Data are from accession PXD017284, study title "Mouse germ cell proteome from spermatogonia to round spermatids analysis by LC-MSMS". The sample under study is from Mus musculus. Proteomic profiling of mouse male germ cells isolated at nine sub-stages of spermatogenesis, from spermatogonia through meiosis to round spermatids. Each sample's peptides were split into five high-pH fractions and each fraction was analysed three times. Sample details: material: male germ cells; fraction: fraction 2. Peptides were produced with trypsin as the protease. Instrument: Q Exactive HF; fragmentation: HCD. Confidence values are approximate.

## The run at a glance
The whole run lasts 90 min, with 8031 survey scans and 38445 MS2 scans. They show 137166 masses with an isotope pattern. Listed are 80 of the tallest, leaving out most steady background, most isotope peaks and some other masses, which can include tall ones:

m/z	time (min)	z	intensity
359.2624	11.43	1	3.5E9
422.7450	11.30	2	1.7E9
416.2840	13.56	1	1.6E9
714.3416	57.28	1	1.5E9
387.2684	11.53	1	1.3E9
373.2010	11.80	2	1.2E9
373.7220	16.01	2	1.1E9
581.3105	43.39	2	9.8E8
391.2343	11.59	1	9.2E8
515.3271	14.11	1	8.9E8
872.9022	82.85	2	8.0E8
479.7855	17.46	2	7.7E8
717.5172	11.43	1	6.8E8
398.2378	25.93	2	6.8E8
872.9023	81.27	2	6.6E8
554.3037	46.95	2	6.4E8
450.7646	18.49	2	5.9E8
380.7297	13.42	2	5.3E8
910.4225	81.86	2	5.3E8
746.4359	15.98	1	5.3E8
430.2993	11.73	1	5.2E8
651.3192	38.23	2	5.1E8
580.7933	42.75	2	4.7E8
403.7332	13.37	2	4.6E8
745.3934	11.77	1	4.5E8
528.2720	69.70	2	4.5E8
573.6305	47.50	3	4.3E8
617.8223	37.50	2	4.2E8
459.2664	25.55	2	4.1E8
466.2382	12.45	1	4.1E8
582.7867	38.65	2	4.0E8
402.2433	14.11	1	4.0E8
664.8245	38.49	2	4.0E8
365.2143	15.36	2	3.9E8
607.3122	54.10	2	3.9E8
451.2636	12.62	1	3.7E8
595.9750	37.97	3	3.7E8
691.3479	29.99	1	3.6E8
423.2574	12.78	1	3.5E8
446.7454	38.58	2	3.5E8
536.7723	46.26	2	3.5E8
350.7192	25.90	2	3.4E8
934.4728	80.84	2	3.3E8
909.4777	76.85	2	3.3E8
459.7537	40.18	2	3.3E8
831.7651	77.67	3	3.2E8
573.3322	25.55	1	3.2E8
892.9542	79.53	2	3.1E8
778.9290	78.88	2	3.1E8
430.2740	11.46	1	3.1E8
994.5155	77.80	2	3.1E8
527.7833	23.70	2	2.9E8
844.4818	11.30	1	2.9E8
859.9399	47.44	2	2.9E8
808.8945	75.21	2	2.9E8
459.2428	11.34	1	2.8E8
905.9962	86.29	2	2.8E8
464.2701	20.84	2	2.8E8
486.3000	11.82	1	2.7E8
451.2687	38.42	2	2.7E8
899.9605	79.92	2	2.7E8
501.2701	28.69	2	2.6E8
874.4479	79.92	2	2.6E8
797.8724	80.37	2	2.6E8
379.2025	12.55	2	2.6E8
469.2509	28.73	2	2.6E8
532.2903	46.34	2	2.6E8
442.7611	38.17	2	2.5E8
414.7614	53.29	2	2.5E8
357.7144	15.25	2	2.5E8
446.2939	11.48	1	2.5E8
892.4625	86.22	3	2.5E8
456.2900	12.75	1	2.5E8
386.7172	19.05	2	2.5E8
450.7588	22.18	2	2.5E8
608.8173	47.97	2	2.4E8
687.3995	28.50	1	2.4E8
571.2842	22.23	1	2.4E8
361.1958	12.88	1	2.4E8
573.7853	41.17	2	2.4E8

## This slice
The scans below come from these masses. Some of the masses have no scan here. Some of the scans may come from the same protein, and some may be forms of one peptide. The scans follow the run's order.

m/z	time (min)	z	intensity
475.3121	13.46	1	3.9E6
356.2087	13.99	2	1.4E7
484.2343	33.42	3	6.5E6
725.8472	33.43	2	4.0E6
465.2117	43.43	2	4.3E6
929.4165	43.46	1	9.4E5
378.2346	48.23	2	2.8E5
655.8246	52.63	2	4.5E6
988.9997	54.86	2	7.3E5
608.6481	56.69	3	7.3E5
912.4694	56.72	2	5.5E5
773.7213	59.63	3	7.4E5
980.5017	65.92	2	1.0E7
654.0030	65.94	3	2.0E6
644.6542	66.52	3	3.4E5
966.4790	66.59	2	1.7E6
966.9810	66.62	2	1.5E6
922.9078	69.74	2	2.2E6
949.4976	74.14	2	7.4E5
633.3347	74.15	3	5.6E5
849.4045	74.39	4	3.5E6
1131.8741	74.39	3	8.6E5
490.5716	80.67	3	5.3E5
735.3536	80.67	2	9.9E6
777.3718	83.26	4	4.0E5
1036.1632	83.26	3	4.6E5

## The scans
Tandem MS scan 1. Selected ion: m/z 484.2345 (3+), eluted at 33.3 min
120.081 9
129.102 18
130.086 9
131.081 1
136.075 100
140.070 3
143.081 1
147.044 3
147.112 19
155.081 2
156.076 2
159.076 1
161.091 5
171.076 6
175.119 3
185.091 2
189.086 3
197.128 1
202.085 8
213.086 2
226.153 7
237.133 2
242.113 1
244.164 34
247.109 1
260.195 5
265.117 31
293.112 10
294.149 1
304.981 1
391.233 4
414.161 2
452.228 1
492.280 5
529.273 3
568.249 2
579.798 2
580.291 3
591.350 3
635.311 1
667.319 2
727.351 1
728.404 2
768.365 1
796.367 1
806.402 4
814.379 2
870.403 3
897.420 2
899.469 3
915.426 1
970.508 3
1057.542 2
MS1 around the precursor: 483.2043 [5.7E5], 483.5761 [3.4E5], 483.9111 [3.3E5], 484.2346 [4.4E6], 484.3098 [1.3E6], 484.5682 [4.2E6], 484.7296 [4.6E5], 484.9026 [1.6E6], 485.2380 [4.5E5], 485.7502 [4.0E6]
Identified fragments:
- y1 +K, 147.112
- y2 +P, 244.164
- y3 +F, 391.233
- y4 +T, 492.280
- y5 +V, 591.350
- y6 +H, 728.404
- y8 +GN, 899.469
- y9 +A, 970.508
- y10 +S, 1057.542
- y10(2+), 529.273
- y11(2+) +T, 579.798
- b2 +YE, 293.112
- y1-H2O, 129.102
- y1-NH3, 130.086
- y2-H2O, 226.153
- y12-H2O(2+), 635.311
- a2, 265.117
- int. SA-CO, 131.081
- int. SA, 159.076
- int. TS-CO, 161.091
- int. TS-H2O, 171.076
- int. TS, 189.086
- int. HV, 237.133
- immonium F, 120.081
- immonium Y, 136.075
Sequences that fit:
1. YETSAGNHVTFPK [99%]

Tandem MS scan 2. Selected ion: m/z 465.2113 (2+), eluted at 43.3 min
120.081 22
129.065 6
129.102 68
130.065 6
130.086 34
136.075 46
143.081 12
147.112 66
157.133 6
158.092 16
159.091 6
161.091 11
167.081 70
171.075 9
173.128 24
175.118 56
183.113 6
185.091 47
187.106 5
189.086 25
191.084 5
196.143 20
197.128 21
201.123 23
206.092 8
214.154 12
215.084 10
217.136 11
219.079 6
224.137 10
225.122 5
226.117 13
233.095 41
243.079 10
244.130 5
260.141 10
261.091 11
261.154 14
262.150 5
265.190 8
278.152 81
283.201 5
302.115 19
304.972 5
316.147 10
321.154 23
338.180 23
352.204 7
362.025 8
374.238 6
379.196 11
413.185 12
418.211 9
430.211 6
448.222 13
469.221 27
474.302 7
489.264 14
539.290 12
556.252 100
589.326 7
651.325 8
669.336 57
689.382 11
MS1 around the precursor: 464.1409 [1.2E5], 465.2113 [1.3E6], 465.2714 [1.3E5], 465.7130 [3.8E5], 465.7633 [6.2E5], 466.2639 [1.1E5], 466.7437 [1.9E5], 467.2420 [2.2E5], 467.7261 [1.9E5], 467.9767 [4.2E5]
Identified fragments:
- y1 +R, 175.118
- y2 +Y, 338.180
- y3 +M, 469.221
- y4 +S, 556.252
- y5 +L, 669.336
- b2 +EM, 261.091
- y1-NH3, 158.092
- y2-NH3, 321.154
- y5-H2O, 651.325
- b2-H2O, 243.079
- a2, 233.095
- immonium Y, 136.075
Sequences that fit:
1. EMLSMYR [99%]

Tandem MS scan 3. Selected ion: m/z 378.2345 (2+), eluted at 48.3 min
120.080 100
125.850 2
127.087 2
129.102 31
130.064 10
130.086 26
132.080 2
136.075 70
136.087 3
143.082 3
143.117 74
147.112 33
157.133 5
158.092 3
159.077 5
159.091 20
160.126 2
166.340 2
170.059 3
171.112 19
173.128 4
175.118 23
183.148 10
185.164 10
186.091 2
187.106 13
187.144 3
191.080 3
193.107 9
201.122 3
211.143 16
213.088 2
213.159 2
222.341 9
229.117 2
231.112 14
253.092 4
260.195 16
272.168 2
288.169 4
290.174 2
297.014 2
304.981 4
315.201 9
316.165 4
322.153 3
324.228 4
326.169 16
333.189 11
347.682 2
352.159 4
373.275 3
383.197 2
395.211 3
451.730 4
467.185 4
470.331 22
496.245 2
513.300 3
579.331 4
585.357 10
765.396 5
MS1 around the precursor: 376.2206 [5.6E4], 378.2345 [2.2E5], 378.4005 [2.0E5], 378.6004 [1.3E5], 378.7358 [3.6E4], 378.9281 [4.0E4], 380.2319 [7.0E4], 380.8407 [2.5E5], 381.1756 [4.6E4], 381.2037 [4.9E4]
Identified fragments:
- y1 +K, 147.112
- y2 +L, 260.195
- y3 +L, 373.275
- y4 +P, 470.331
- y5 +D, 585.357
- b2 +GL, 171.112
- y1-H2O, 129.102
- y1-NH3, 130.086
- a2, 143.117
- int. PLL, 324.228
- int. LDP, 326.169
Sequences that fit:
1. GLDPLLK [99%]

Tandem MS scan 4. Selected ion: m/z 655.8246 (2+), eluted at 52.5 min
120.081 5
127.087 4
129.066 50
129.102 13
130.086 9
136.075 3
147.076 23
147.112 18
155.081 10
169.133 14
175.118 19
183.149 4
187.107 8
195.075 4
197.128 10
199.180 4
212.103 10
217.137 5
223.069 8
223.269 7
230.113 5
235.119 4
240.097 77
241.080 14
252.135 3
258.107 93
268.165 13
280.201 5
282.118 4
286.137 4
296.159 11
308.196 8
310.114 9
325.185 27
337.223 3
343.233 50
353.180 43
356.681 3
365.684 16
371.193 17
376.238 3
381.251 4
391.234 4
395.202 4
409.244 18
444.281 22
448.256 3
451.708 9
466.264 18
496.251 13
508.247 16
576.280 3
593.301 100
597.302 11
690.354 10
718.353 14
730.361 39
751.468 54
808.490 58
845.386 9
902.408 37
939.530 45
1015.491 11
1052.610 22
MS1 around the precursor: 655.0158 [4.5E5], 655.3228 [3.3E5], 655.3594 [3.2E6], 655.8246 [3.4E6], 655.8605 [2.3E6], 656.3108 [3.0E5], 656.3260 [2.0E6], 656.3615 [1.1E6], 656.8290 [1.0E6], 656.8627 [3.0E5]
Identified fragments:
- y1 +R, 175.118
- y4 +SSF, 496.251
- y5 +P, 593.301
- y6 +H, 730.361
- y6(2+), 365.684
- y7 +D, 845.386
- y8 +G, 902.408
- y8(2+), 451.708
- y9 +L, 1015.491
- y9(2+), 508.247
- b3 +[-17.0265]-QAI, 296.159
- b4 +L, 409.244
- b5 +G, 466.264
- b7 +DH, 718.353
- y5-NH3, 576.280
- y6-H2O(2+), 356.681
- b4-H2O, 391.234
- b5-H2O, 448.256
- a2, 155.081
- a3, 268.165
- a4, 381.251
- a7, 690.354
- int. LGD, 286.137
- int. GDH, 310.114
- immonium F, 120.081
Sequences that fit:
1. [-17.0265]-QAILGDHPSSFR [99%]
Probable second peptide in the scan: EQIMGPPITPVK (2+, m/z 655.36): y1 147.112, b2 258.107, y3 343.233, b3 371.193, y4 444.281, y7 751.468, y8 808.490, y9 939.530, y10 1052.610

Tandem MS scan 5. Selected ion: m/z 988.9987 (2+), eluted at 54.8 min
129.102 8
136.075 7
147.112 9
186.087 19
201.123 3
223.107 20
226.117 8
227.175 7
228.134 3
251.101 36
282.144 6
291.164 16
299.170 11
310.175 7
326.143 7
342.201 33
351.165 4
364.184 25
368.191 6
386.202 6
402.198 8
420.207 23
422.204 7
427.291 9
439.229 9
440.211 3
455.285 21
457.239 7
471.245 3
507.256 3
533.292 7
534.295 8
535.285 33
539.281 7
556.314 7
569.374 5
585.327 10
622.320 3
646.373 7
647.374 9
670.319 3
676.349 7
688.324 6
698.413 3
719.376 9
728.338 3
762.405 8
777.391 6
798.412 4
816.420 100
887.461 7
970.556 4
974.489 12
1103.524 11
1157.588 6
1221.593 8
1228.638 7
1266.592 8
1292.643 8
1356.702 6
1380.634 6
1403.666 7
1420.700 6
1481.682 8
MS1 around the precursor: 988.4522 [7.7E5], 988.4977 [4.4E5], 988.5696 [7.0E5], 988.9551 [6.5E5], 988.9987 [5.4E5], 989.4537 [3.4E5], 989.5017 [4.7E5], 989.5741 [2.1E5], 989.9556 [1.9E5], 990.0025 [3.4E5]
Identified fragments:
- y1 +K, 147.112
- y6, 676.349
- y7 +T, 777.391
- y11, 1221.593
- y12 +A, 1292.643
- y13 +Q, 1420.700
- b2 +AN, 186.087
- b3 +L, 299.170
- b4 +S, 386.202
- b5 +A, 457.239
- y1-H2O, 129.102
- y12-CH4SO, 1228.638
- y13-CH4SO, 1356.702
- y13-NH3, 1403.666
- b3-NH3, 282.144
- b4-H2O, 368.191
- b5-H2O, 439.229
- b5-NH3, 440.211
- b6-NH3, 539.281
Sequences that fit:
1. ANLSAVQASM[+15.9949]PLTSEEALK via the M+1 peak [98%]

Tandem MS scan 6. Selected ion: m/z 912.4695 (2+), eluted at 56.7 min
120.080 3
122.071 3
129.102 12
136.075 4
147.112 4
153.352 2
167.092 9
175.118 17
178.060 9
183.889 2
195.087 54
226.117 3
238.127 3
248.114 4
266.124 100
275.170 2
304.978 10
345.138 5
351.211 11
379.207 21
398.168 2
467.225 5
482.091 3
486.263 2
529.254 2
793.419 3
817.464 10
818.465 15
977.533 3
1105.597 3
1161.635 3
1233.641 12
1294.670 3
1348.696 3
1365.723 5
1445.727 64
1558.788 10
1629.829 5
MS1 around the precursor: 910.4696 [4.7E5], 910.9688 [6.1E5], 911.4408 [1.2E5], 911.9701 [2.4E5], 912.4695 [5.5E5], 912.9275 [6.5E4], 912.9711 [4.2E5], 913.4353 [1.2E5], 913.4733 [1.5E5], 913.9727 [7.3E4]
Identified fragments:
- y1 +R, 175.118
- y3 +YE, 467.225
- y6 +QVV, 793.419
- y8 +AL, 977.533
- y9 +Q, 1105.597
- y10 +Q, 1233.641
- y11 +D, 1348.696
- y12 +P, 1445.727
- y14 +AL, 1629.829
- b2 +GH, 195.087
- b3 +A, 266.124
- b4 +L, 379.207
- b3-H2O, 248.114
- a2, 167.092
- a3, 238.127
- a4, 351.211
- immonium Y, 136.075
Sequences that fit:
1. GHALPDQQALQVVYER [99%]

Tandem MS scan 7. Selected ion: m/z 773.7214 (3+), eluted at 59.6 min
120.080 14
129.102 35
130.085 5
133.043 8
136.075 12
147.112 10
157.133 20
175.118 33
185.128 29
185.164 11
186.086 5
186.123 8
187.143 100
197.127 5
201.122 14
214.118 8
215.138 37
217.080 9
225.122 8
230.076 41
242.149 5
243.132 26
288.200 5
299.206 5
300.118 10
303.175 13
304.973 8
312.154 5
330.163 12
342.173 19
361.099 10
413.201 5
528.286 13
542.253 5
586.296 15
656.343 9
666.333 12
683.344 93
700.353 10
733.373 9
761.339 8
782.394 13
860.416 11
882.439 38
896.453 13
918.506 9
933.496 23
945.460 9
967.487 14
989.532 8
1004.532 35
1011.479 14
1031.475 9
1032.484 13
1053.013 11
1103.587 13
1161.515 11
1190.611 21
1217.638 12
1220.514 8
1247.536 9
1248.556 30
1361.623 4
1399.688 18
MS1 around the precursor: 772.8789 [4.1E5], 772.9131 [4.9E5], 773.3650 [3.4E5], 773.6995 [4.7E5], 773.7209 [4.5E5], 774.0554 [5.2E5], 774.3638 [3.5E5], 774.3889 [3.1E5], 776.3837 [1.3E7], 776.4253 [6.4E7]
Identified fragments:
- y1 +R, 175.118
- y2 +Q, 303.175
- y5 +PAG, 528.286
- y6 +Q, 656.343
- y8 +PE, 882.439
- y9 +E, 1011.479
- y12 +PYK, 1399.688
- y12(2+), 700.353
- y18(2+), 1053.013
- b2 +TL, 215.138
- b3 +D, 330.163
- b2-H2O, 197.127
- b3-H2O, 312.154
- b4-H2O, 413.201
- a2, 187.143
- immonium F, 120.080
- immonium Y, 136.075
Sequences that fit:
1. TLDTTLQFPYKEPEQPAGQR [90%]

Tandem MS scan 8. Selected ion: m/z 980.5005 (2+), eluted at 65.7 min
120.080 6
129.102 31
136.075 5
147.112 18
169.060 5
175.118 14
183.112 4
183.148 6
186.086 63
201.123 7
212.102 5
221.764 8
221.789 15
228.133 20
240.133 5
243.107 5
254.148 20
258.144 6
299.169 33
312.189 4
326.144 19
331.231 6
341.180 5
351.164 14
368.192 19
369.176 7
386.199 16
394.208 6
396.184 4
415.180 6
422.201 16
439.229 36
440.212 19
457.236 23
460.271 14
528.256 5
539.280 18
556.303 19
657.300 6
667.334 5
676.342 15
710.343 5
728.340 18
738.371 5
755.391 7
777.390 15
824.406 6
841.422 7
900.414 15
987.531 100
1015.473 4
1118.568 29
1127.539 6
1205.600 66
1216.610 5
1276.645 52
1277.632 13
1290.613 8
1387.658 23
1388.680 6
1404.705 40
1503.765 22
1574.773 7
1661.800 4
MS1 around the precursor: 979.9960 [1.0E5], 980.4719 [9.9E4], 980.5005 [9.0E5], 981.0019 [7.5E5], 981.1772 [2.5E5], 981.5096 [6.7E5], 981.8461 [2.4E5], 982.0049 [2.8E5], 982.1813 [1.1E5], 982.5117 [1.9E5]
Identified fragments:
- y1 +K, 147.112
- y3 +AL, 331.231
- y4 +E, 460.271
- y6 +SE, 676.342
- y7 +T, 777.390
- y9 +PL, 987.531
- y10 +M, 1118.568
- y11 +S, 1205.600
- y12 +A, 1276.645
- y13 +Q, 1404.705
- y14 +V, 1503.765
- y15 +A, 1574.773
- y16 +S, 1661.800
- b2 +AN, 186.086
- b3 +L, 299.169
- b4 +S, 386.199
- b5 +A, 457.236
- b6 +V, 556.303
- b8 +QA, 755.391
- y1-H2O, 129.102
- y13-NH3, 1387.658
- b2-NH3, 169.060
- b4-H2O, 368.192
- b4-NH3, 369.176
- b5-H2O, 439.229
- b5-NH3, 440.212
- b6-NH3, 539.280
- b7-NH3, 667.334
- b8-NH3, 738.371
- b9-H2O, 824.406
- int. LS-H2O, 183.112
- int. LS, 201.123
- int. NL, 228.133
- int. SAV-H2O, 240.133
- int. SAV, 258.144
- int. PLT, 312.189
- int. PLTSEE, 657.300
Sequences that fit:
1. ANLSAVQASMPLTSEEALK [99%]

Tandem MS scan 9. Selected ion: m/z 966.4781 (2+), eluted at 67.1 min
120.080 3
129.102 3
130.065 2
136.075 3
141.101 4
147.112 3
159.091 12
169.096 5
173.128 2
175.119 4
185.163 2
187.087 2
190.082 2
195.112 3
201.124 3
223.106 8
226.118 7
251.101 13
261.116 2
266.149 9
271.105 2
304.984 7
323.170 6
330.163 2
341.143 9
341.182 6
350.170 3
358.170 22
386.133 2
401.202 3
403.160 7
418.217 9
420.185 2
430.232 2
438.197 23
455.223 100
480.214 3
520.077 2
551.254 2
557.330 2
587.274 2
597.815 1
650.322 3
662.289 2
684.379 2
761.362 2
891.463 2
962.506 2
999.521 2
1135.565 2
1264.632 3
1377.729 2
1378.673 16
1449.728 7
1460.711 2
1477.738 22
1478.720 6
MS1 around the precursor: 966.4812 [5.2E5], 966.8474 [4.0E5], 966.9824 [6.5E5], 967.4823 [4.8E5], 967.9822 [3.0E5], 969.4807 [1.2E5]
Identified fragments:
- y2 +GN, 190.082
- y3 +A, 261.116
- y4 +P, 358.170
- y5 +P, 455.223
- b3 +WTD, 403.160
- b5 +LA, 587.274
- b11, 1264.632
- b12 +N, 1378.673
- b13 +V, 1477.738
- y4-NH3, 341.143
- y5-NH3, 438.197
- b13-NH3, 1460.711
- b17-H2O(2+), 891.463
- int. PA-CO, 141.101
- int. PA, 169.096
- int. PP, 195.112
- int. PAG, 226.118
- int. PPA, 266.149
- int. PPAG, 323.170
- int. TDL, 330.163
- int. TDLA, 401.202
- immonium W, 159.091
Sequences that fit:
1. WTDLALQGLHENVPPAGN [90%]

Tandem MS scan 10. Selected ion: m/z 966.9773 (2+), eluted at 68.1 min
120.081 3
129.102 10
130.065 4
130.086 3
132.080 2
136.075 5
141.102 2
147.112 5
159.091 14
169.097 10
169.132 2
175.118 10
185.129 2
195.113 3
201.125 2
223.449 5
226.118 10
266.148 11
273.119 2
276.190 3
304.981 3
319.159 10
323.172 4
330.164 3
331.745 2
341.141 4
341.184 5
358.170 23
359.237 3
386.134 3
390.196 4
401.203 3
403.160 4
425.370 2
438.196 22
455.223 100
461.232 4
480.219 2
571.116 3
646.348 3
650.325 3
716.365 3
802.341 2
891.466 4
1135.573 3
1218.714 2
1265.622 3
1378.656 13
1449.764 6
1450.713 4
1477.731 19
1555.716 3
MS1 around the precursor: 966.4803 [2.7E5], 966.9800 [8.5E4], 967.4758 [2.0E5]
Identified fragments:
- y4, 358.170
- y5 +P, 455.223
- b3 +WTD, 403.160
- b10, 1135.573
- b12 +EN, 1378.656
- b13 +V, 1477.731
- y4-NH3, 341.141
- y5-NH3, 438.196
- int. PA-CO, 141.102
- int. PA, 169.097
- int. LA, 185.129
- int. PP, 195.113
- int. PAG, 226.118
- int. PPA, 266.148
- int. PPAG, 323.172
- int. TDL, 330.164
- int. TDLA, 401.203
- int. HENV, 480.219
- immonium W, 159.091
Sequences that fit:
1. WTDLALQGLHENVPPAGN via the M+1 peak [75%]

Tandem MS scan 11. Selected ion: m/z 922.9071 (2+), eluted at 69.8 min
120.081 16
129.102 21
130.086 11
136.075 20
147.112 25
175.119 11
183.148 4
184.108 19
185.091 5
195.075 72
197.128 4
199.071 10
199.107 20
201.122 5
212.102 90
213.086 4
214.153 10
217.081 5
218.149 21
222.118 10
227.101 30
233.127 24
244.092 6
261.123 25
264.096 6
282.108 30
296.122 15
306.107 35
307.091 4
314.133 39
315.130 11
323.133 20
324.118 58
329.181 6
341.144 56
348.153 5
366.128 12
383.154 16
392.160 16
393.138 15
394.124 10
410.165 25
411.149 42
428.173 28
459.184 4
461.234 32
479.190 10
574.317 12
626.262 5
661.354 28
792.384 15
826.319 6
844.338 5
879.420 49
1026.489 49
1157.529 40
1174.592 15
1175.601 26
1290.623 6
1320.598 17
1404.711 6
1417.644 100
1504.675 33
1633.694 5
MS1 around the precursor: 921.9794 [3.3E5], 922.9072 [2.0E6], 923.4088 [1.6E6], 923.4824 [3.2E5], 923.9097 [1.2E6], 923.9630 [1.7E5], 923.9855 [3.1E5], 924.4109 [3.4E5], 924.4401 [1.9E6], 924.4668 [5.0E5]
Identified fragments:
- y1 +K, 147.112
- y2 +A, 218.149
- y4 +NE, 461.234
- y5 +I, 574.317
- y6 +S, 661.354
- y7 +M, 792.384
- y8 +S, 879.420
- y9 +F, 1026.489
- y10 +M, 1157.529
- y11 +Y, 1320.598
- y12 +P, 1417.644
- y13 +S, 1504.675
- b2 +NP, 212.102
- b3 +E, 341.144
- b4 +S, 428.173
- y1-H2O, 129.102
- y1-NH3, 130.086
- y2-NH3, 201.122
- y3-H2O, 329.181
- b2-NH3, 195.075
- b3-H2O, 323.133
- b3-NH3, 324.118
- b4-H2O, 410.165
- b4-NH3, 411.149
- a2, 184.108
- int. SP, 185.091
- int. ES-H2O, 199.071
- int. PE-CO, 199.107
- int. ES, 217.081
- int. PE, 227.101
- int. PY-CO, 233.127
- int. NE, 244.092
- int. PY, 261.123
- int. PES-H2O, 296.122
- int. PES, 314.133
- int. NEA, 315.130
- int. SPY, 348.153
- int. PYM, 392.160
- int. PYMFS, 626.262
- immonium F, 120.081
- immonium Y, 136.075
Sequences that fit:
1. NPESPYMFSMSINEAK [99%]

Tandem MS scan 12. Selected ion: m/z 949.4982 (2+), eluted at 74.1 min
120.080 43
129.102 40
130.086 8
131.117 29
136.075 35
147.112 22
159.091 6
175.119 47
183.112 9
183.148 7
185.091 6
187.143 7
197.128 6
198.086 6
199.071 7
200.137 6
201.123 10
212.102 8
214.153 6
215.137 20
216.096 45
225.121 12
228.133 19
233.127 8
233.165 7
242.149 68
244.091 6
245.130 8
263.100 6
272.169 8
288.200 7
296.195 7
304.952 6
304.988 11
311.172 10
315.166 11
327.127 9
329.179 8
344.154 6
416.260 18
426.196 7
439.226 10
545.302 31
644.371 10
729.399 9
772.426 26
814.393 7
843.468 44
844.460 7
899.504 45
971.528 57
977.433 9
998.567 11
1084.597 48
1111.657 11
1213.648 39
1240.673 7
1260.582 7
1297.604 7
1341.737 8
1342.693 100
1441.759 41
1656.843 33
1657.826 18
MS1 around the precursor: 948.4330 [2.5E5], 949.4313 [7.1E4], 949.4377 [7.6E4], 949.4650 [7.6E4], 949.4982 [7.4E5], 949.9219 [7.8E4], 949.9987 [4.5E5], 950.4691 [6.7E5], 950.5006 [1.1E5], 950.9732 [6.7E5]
Identified fragments:
- y1 +R, 175.119
- y2 +L, 288.200
- y3 +Q, 416.260
- y4 +E, 545.302
- y5 +V, 644.371
- y6 +Q, 772.426
- y7 +A, 843.468
- y8 +Q, 971.528
- y9 +L, 1084.597
- y10 +E, 1213.648
- y11 +E, 1342.693
- y12 +V, 1441.759
- y14 +SQ, 1656.843
- b2 +LQ, 242.149
- b3 +S, 329.179
- b7, 814.393
- b2-NH3, 225.121
- b3-H2O, 311.172
- b4-H2O, 439.226
- a2, 214.153
- int. QS-H2O, 198.086
- int. QV-CO, 200.137
- int. QS, 216.096
- int. QV, 228.133
- int. SQV, 315.166
- int. QSQ, 344.154
Sequences that fit:
1. LQSQVEELQAQVEQLR [99%]

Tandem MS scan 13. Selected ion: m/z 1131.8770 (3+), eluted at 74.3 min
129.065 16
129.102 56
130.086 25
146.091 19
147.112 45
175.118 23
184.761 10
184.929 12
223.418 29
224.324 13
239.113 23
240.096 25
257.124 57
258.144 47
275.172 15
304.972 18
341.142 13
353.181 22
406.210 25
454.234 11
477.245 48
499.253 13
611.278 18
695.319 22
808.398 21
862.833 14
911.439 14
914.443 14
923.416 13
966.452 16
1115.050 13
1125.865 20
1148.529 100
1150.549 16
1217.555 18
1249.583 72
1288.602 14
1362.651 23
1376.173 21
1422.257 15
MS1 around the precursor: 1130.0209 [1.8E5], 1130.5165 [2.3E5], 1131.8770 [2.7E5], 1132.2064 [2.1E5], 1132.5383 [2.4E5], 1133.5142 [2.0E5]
Identified fragments:
- y1 +K, 147.112
- y2 +Q, 275.172
- y3 +M, 406.210
- y4 +A, 477.245
- y6 +SM, 695.319
- y7 +L, 808.398
- y8 +D, 923.416
- y10 +PQ, 1148.529
- y11 +T, 1249.583
- y12 +I, 1362.651
- b2 +QQ, 257.124
- b4 +IE, 499.253
- y1-H2O, 129.102
- y1-NH3, 130.086
- y2-NH3, 258.144
- b2-H2O, 239.113
- b2-NH3, 240.096
- b3-NH3, 353.181
- b8-H2O, 966.452
- b10-NH3, 1217.555
- b11-NH3, 1288.602
- p-NH3(3+), 1125.865
- int. PQD, 341.142
Sequences that fit:
1. QQIEELENHLATQASNSHITPQDLSMAMQK via the M+1 peak [85%]

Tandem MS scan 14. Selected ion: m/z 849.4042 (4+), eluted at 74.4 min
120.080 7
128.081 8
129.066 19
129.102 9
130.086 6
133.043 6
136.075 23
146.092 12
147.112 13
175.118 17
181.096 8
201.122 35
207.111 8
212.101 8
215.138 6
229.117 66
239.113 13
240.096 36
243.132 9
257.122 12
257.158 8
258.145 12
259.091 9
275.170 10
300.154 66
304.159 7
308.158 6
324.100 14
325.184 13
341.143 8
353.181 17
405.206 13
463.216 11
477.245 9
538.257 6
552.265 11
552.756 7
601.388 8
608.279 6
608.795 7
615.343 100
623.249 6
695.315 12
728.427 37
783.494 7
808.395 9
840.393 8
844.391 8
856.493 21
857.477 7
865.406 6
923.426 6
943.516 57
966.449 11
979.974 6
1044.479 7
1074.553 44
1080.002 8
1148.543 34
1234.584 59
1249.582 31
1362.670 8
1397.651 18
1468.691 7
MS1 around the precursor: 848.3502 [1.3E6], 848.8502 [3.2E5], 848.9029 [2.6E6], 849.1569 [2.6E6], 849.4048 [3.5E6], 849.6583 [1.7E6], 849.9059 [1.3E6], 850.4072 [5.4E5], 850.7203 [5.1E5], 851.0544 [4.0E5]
Identified fragments:
- y1 +K, 147.112
- y2 +Q, 275.170
- y4 +AM, 477.245
- y5 +M, 608.279
- y6 +S, 695.315
- y7 +L, 808.395
- y8 +D, 923.426
- y10 +PQ, 1148.543
- y11 +T, 1249.582
- y12 +I, 1362.670
- y19(2+), 1044.479
- y20(2+) +A, 1080.002
- b2 +QQ, 257.122
- b10, 1234.584
- y1-H2O, 129.102
- y1-NH3, 130.086
- y2-H2O, 257.158
- y2-NH3, 258.145
- b2-H2O, 239.113
- b2-NH3, 240.096
- b3-NH3, 353.181
- b8-H2O, 966.449
- b9-H2O(2+), 552.265
- b9-NH3(2+), 552.756
- b10-H2O(2+), 608.795
- p-H2O(4+), 844.391
- int. PQD, 341.143
Sequences that fit:
1. QQIEELENHLATQASNSHITPQDLSMAMQK via the M+2 peak [40%]
2. QQIEELEN[+0.9840]HLATQASNSHITPQDLSMAMQK via the M+1 peak [35%]
3. QQIEELENHLATQASN[+0.9840]SHITPQDLSMAMQK via the M+1 peak [10%]
The extra dalton could be deamidation or an isotope peak.

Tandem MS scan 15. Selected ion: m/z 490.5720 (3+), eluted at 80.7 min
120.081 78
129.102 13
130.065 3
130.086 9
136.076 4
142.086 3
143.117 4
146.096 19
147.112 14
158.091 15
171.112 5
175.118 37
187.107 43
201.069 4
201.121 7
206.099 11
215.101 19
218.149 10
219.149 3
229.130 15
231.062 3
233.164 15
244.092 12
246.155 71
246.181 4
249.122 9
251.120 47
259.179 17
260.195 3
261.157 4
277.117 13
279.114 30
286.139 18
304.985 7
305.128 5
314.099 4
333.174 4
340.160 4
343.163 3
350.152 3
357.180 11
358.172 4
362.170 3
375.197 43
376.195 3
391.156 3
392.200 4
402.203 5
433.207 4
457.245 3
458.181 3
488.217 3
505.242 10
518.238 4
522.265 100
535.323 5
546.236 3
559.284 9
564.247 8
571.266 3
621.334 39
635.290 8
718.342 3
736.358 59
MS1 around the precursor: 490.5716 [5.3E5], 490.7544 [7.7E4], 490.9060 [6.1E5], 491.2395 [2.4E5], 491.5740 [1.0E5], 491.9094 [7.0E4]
Identified fragments:
- y1 +R, 175.118
- y2 +A, 246.155
- y3 +E, 375.197
- y4 +F, 522.265
- y5 +V, 621.334
- y6 +D, 736.358
- b2 +MF, 279.114
- b3 +L, 392.200
- b5 +GD, 564.247
- b6 +A, 635.290
- y1-NH3, 158.091
- y2-NH3, 229.130
- y3-NH3, 358.172
- y4-NH3, 505.242
- y6-H2O, 718.342
- b5-H2O, 546.236
- a2, 251.120
- int. LG-CO, 143.117
- int. LG, 171.112
- int. VD-CO, 187.107
- int. VD, 215.101
- int. FL-CO, 233.164
- int. GDA, 244.092
- int. FE-CO, 249.122
- int. FL, 261.157
- int. FE, 277.117
- int. LGD, 286.139
- int. DVF, 362.170
- int. FLGD, 433.207
- immonium F, 120.081
Sequences that fit:
1. MFLGDAVDVFEAR [99%]

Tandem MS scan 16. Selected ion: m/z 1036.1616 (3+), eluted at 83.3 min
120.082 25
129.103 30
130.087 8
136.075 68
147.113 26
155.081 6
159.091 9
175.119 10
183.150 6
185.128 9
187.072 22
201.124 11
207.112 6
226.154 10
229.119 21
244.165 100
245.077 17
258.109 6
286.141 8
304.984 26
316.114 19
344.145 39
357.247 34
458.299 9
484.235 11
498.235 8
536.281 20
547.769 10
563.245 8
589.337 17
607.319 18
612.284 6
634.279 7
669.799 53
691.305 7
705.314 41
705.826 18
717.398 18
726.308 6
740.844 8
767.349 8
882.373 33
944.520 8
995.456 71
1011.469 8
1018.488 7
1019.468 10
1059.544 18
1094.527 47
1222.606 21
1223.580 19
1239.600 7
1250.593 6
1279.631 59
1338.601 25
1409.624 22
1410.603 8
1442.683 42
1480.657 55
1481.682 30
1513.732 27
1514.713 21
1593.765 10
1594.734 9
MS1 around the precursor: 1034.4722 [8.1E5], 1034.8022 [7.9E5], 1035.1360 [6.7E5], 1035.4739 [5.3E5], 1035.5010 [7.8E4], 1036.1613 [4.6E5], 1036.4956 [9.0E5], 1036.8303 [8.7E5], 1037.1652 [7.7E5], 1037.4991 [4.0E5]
Identified fragments:
- y1 +K, 147.113
- y2 +P, 244.165
- y3 +L, 357.247
- y4 +T, 458.299
- y5 +M, 589.337
- y6 +Q, 717.398
- y8 +NI, 944.520
- y9 +N[+0.9840], 1059.544
- y10 +Y, 1222.606
- y11 +G, 1279.631
- y12 +Y, 1442.683
- y13 +A, 1513.732
- y22(2+), 1250.593
- b2 +AD, 187.072
- b3 +V, 286.141
- b5 +IH, 536.281
- b6 +A, 607.319
- b7 +C[+57.0215], 767.349
- b8 +D, 882.373
- b9 +I, 995.456
- b9(2+), 498.235
- b10 +V, 1094.527
- b10(2+), 547.769
- b11 +E, 1223.580
- b11(2+), 612.284
- b12 +D, 1338.601
- b12(2+), 669.799
- b13 +A, 1409.624
- b13(2+), 705.314
- b14 +A, 1480.657
- b14(2+), 740.844
- b15 +I, 1593.765
- y1-H2O, 129.103
- y1-NH3, 130.087
- y2-H2O, 226.154
- int. AI, 185.128
- int. DI-CO, 201.124
- int. DI, 229.119
- int. ED, 245.077
- int. DAA, 258.109
- int. EDA, 316.114
- int. VED, 344.145
- immonium Y, 136.075
Sequences that fit:
1. ADVIHAC[+57.0215]DIVEDAAIAYGYN[+0.9840]NIQMTLPK [95%]
2. ADVIHAC[+57.0215]DIVEDAAIAYGYNN[+0.9840]IQMTLPK [5%]
Same sequence; the site is what is uncertain.

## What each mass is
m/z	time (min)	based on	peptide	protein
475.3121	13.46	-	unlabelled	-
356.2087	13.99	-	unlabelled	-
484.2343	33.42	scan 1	YETSAGNHVTFPK	Stk31
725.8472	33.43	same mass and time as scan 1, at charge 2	YETSAGNHVTFPK	Stk31
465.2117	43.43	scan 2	EMLSMYR	Gga2
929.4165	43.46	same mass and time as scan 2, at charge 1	EMLSMYR	Gga2
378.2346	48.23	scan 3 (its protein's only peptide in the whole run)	GLDPLLK	Ercc5 (rests on one peptide)
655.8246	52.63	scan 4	[-17.0265]-QAILGDHPSSFR	Hnrnpll
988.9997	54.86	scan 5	ANLSAVQASM[+15.9949]PLTSEEALK via the M+1 peak	Stk31
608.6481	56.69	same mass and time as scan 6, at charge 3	GHALPDQQALQVVYER	Gga2
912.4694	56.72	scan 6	GHALPDQQALQVVYER	Gga2
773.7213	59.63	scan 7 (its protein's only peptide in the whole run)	TLDTTLQFPYKEPEQPAGQR	Vav3 (rests on one peptide)
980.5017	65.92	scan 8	ANLSAVQASMPLTSEEALK	Stk31
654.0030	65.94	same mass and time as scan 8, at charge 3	ANLSAVQASMPLTSEEALK	Stk31
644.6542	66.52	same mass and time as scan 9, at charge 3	WTDLALQGLHENVPPAGN	Anapc13
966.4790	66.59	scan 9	WTDLALQGLHENVPPAGN	Anapc13
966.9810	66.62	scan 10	WTDLALQGLHENVPPAGN via the M+1 peak (uncertain)	Anapc13, if the peptide is right
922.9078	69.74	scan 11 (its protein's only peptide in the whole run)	NPESPYMFSMSINEAK	Spc25 (rests on one peptide)
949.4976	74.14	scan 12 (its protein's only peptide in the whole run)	LQSQVEELQAQVEQLR	Cdr2l (rests on one peptide)
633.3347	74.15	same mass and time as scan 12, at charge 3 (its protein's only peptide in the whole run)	LQSQVEELQAQVEQLR	Cdr2l (rests on one peptide)
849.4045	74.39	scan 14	QQIEELENHLATQASNSHITPQDLSMAMQK via the M+2 peak (uncertain)	Nup58
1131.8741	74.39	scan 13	QQIEELENHLATQASNSHITPQDLSMAMQK via the M+1 peak	Nup58
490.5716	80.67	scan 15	MFLGDAVDVFEAR	Nup58
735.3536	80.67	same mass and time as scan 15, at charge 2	MFLGDAVDVFEAR	Nup58
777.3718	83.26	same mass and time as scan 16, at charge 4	ADVIHAC[+57.0215]DIVEDAAIAYGYN[+0.9840]NIQMTLPK (site uncertain)	Farsb
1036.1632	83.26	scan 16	ADVIHAC[+57.0215]DIVEDAAIAYGYN[+0.9840]NIQMTLPK (site uncertain)	Farsb

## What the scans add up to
- Scans 1, 5 and 8: 2 peptides of Serine/threonine-protein kinase 31 (Stk31, Q99MW1). These scans cover residues 269-281 and 816-834 of its 1018 residues.
- Scans 2 and 6: 2 peptides of ADP-ribosylation factor-binding protein GGA2 (Gga2, Q6P5E6). These scans cover residues 249-255 and 258-273 of its 603 residues.
- Scans 13, 14 and 15: 2 peptides of Nucleoporin p58/p45 (Nup58, Q8R332). These scans cover residues 350-379 and 411-423 of its 587 residues.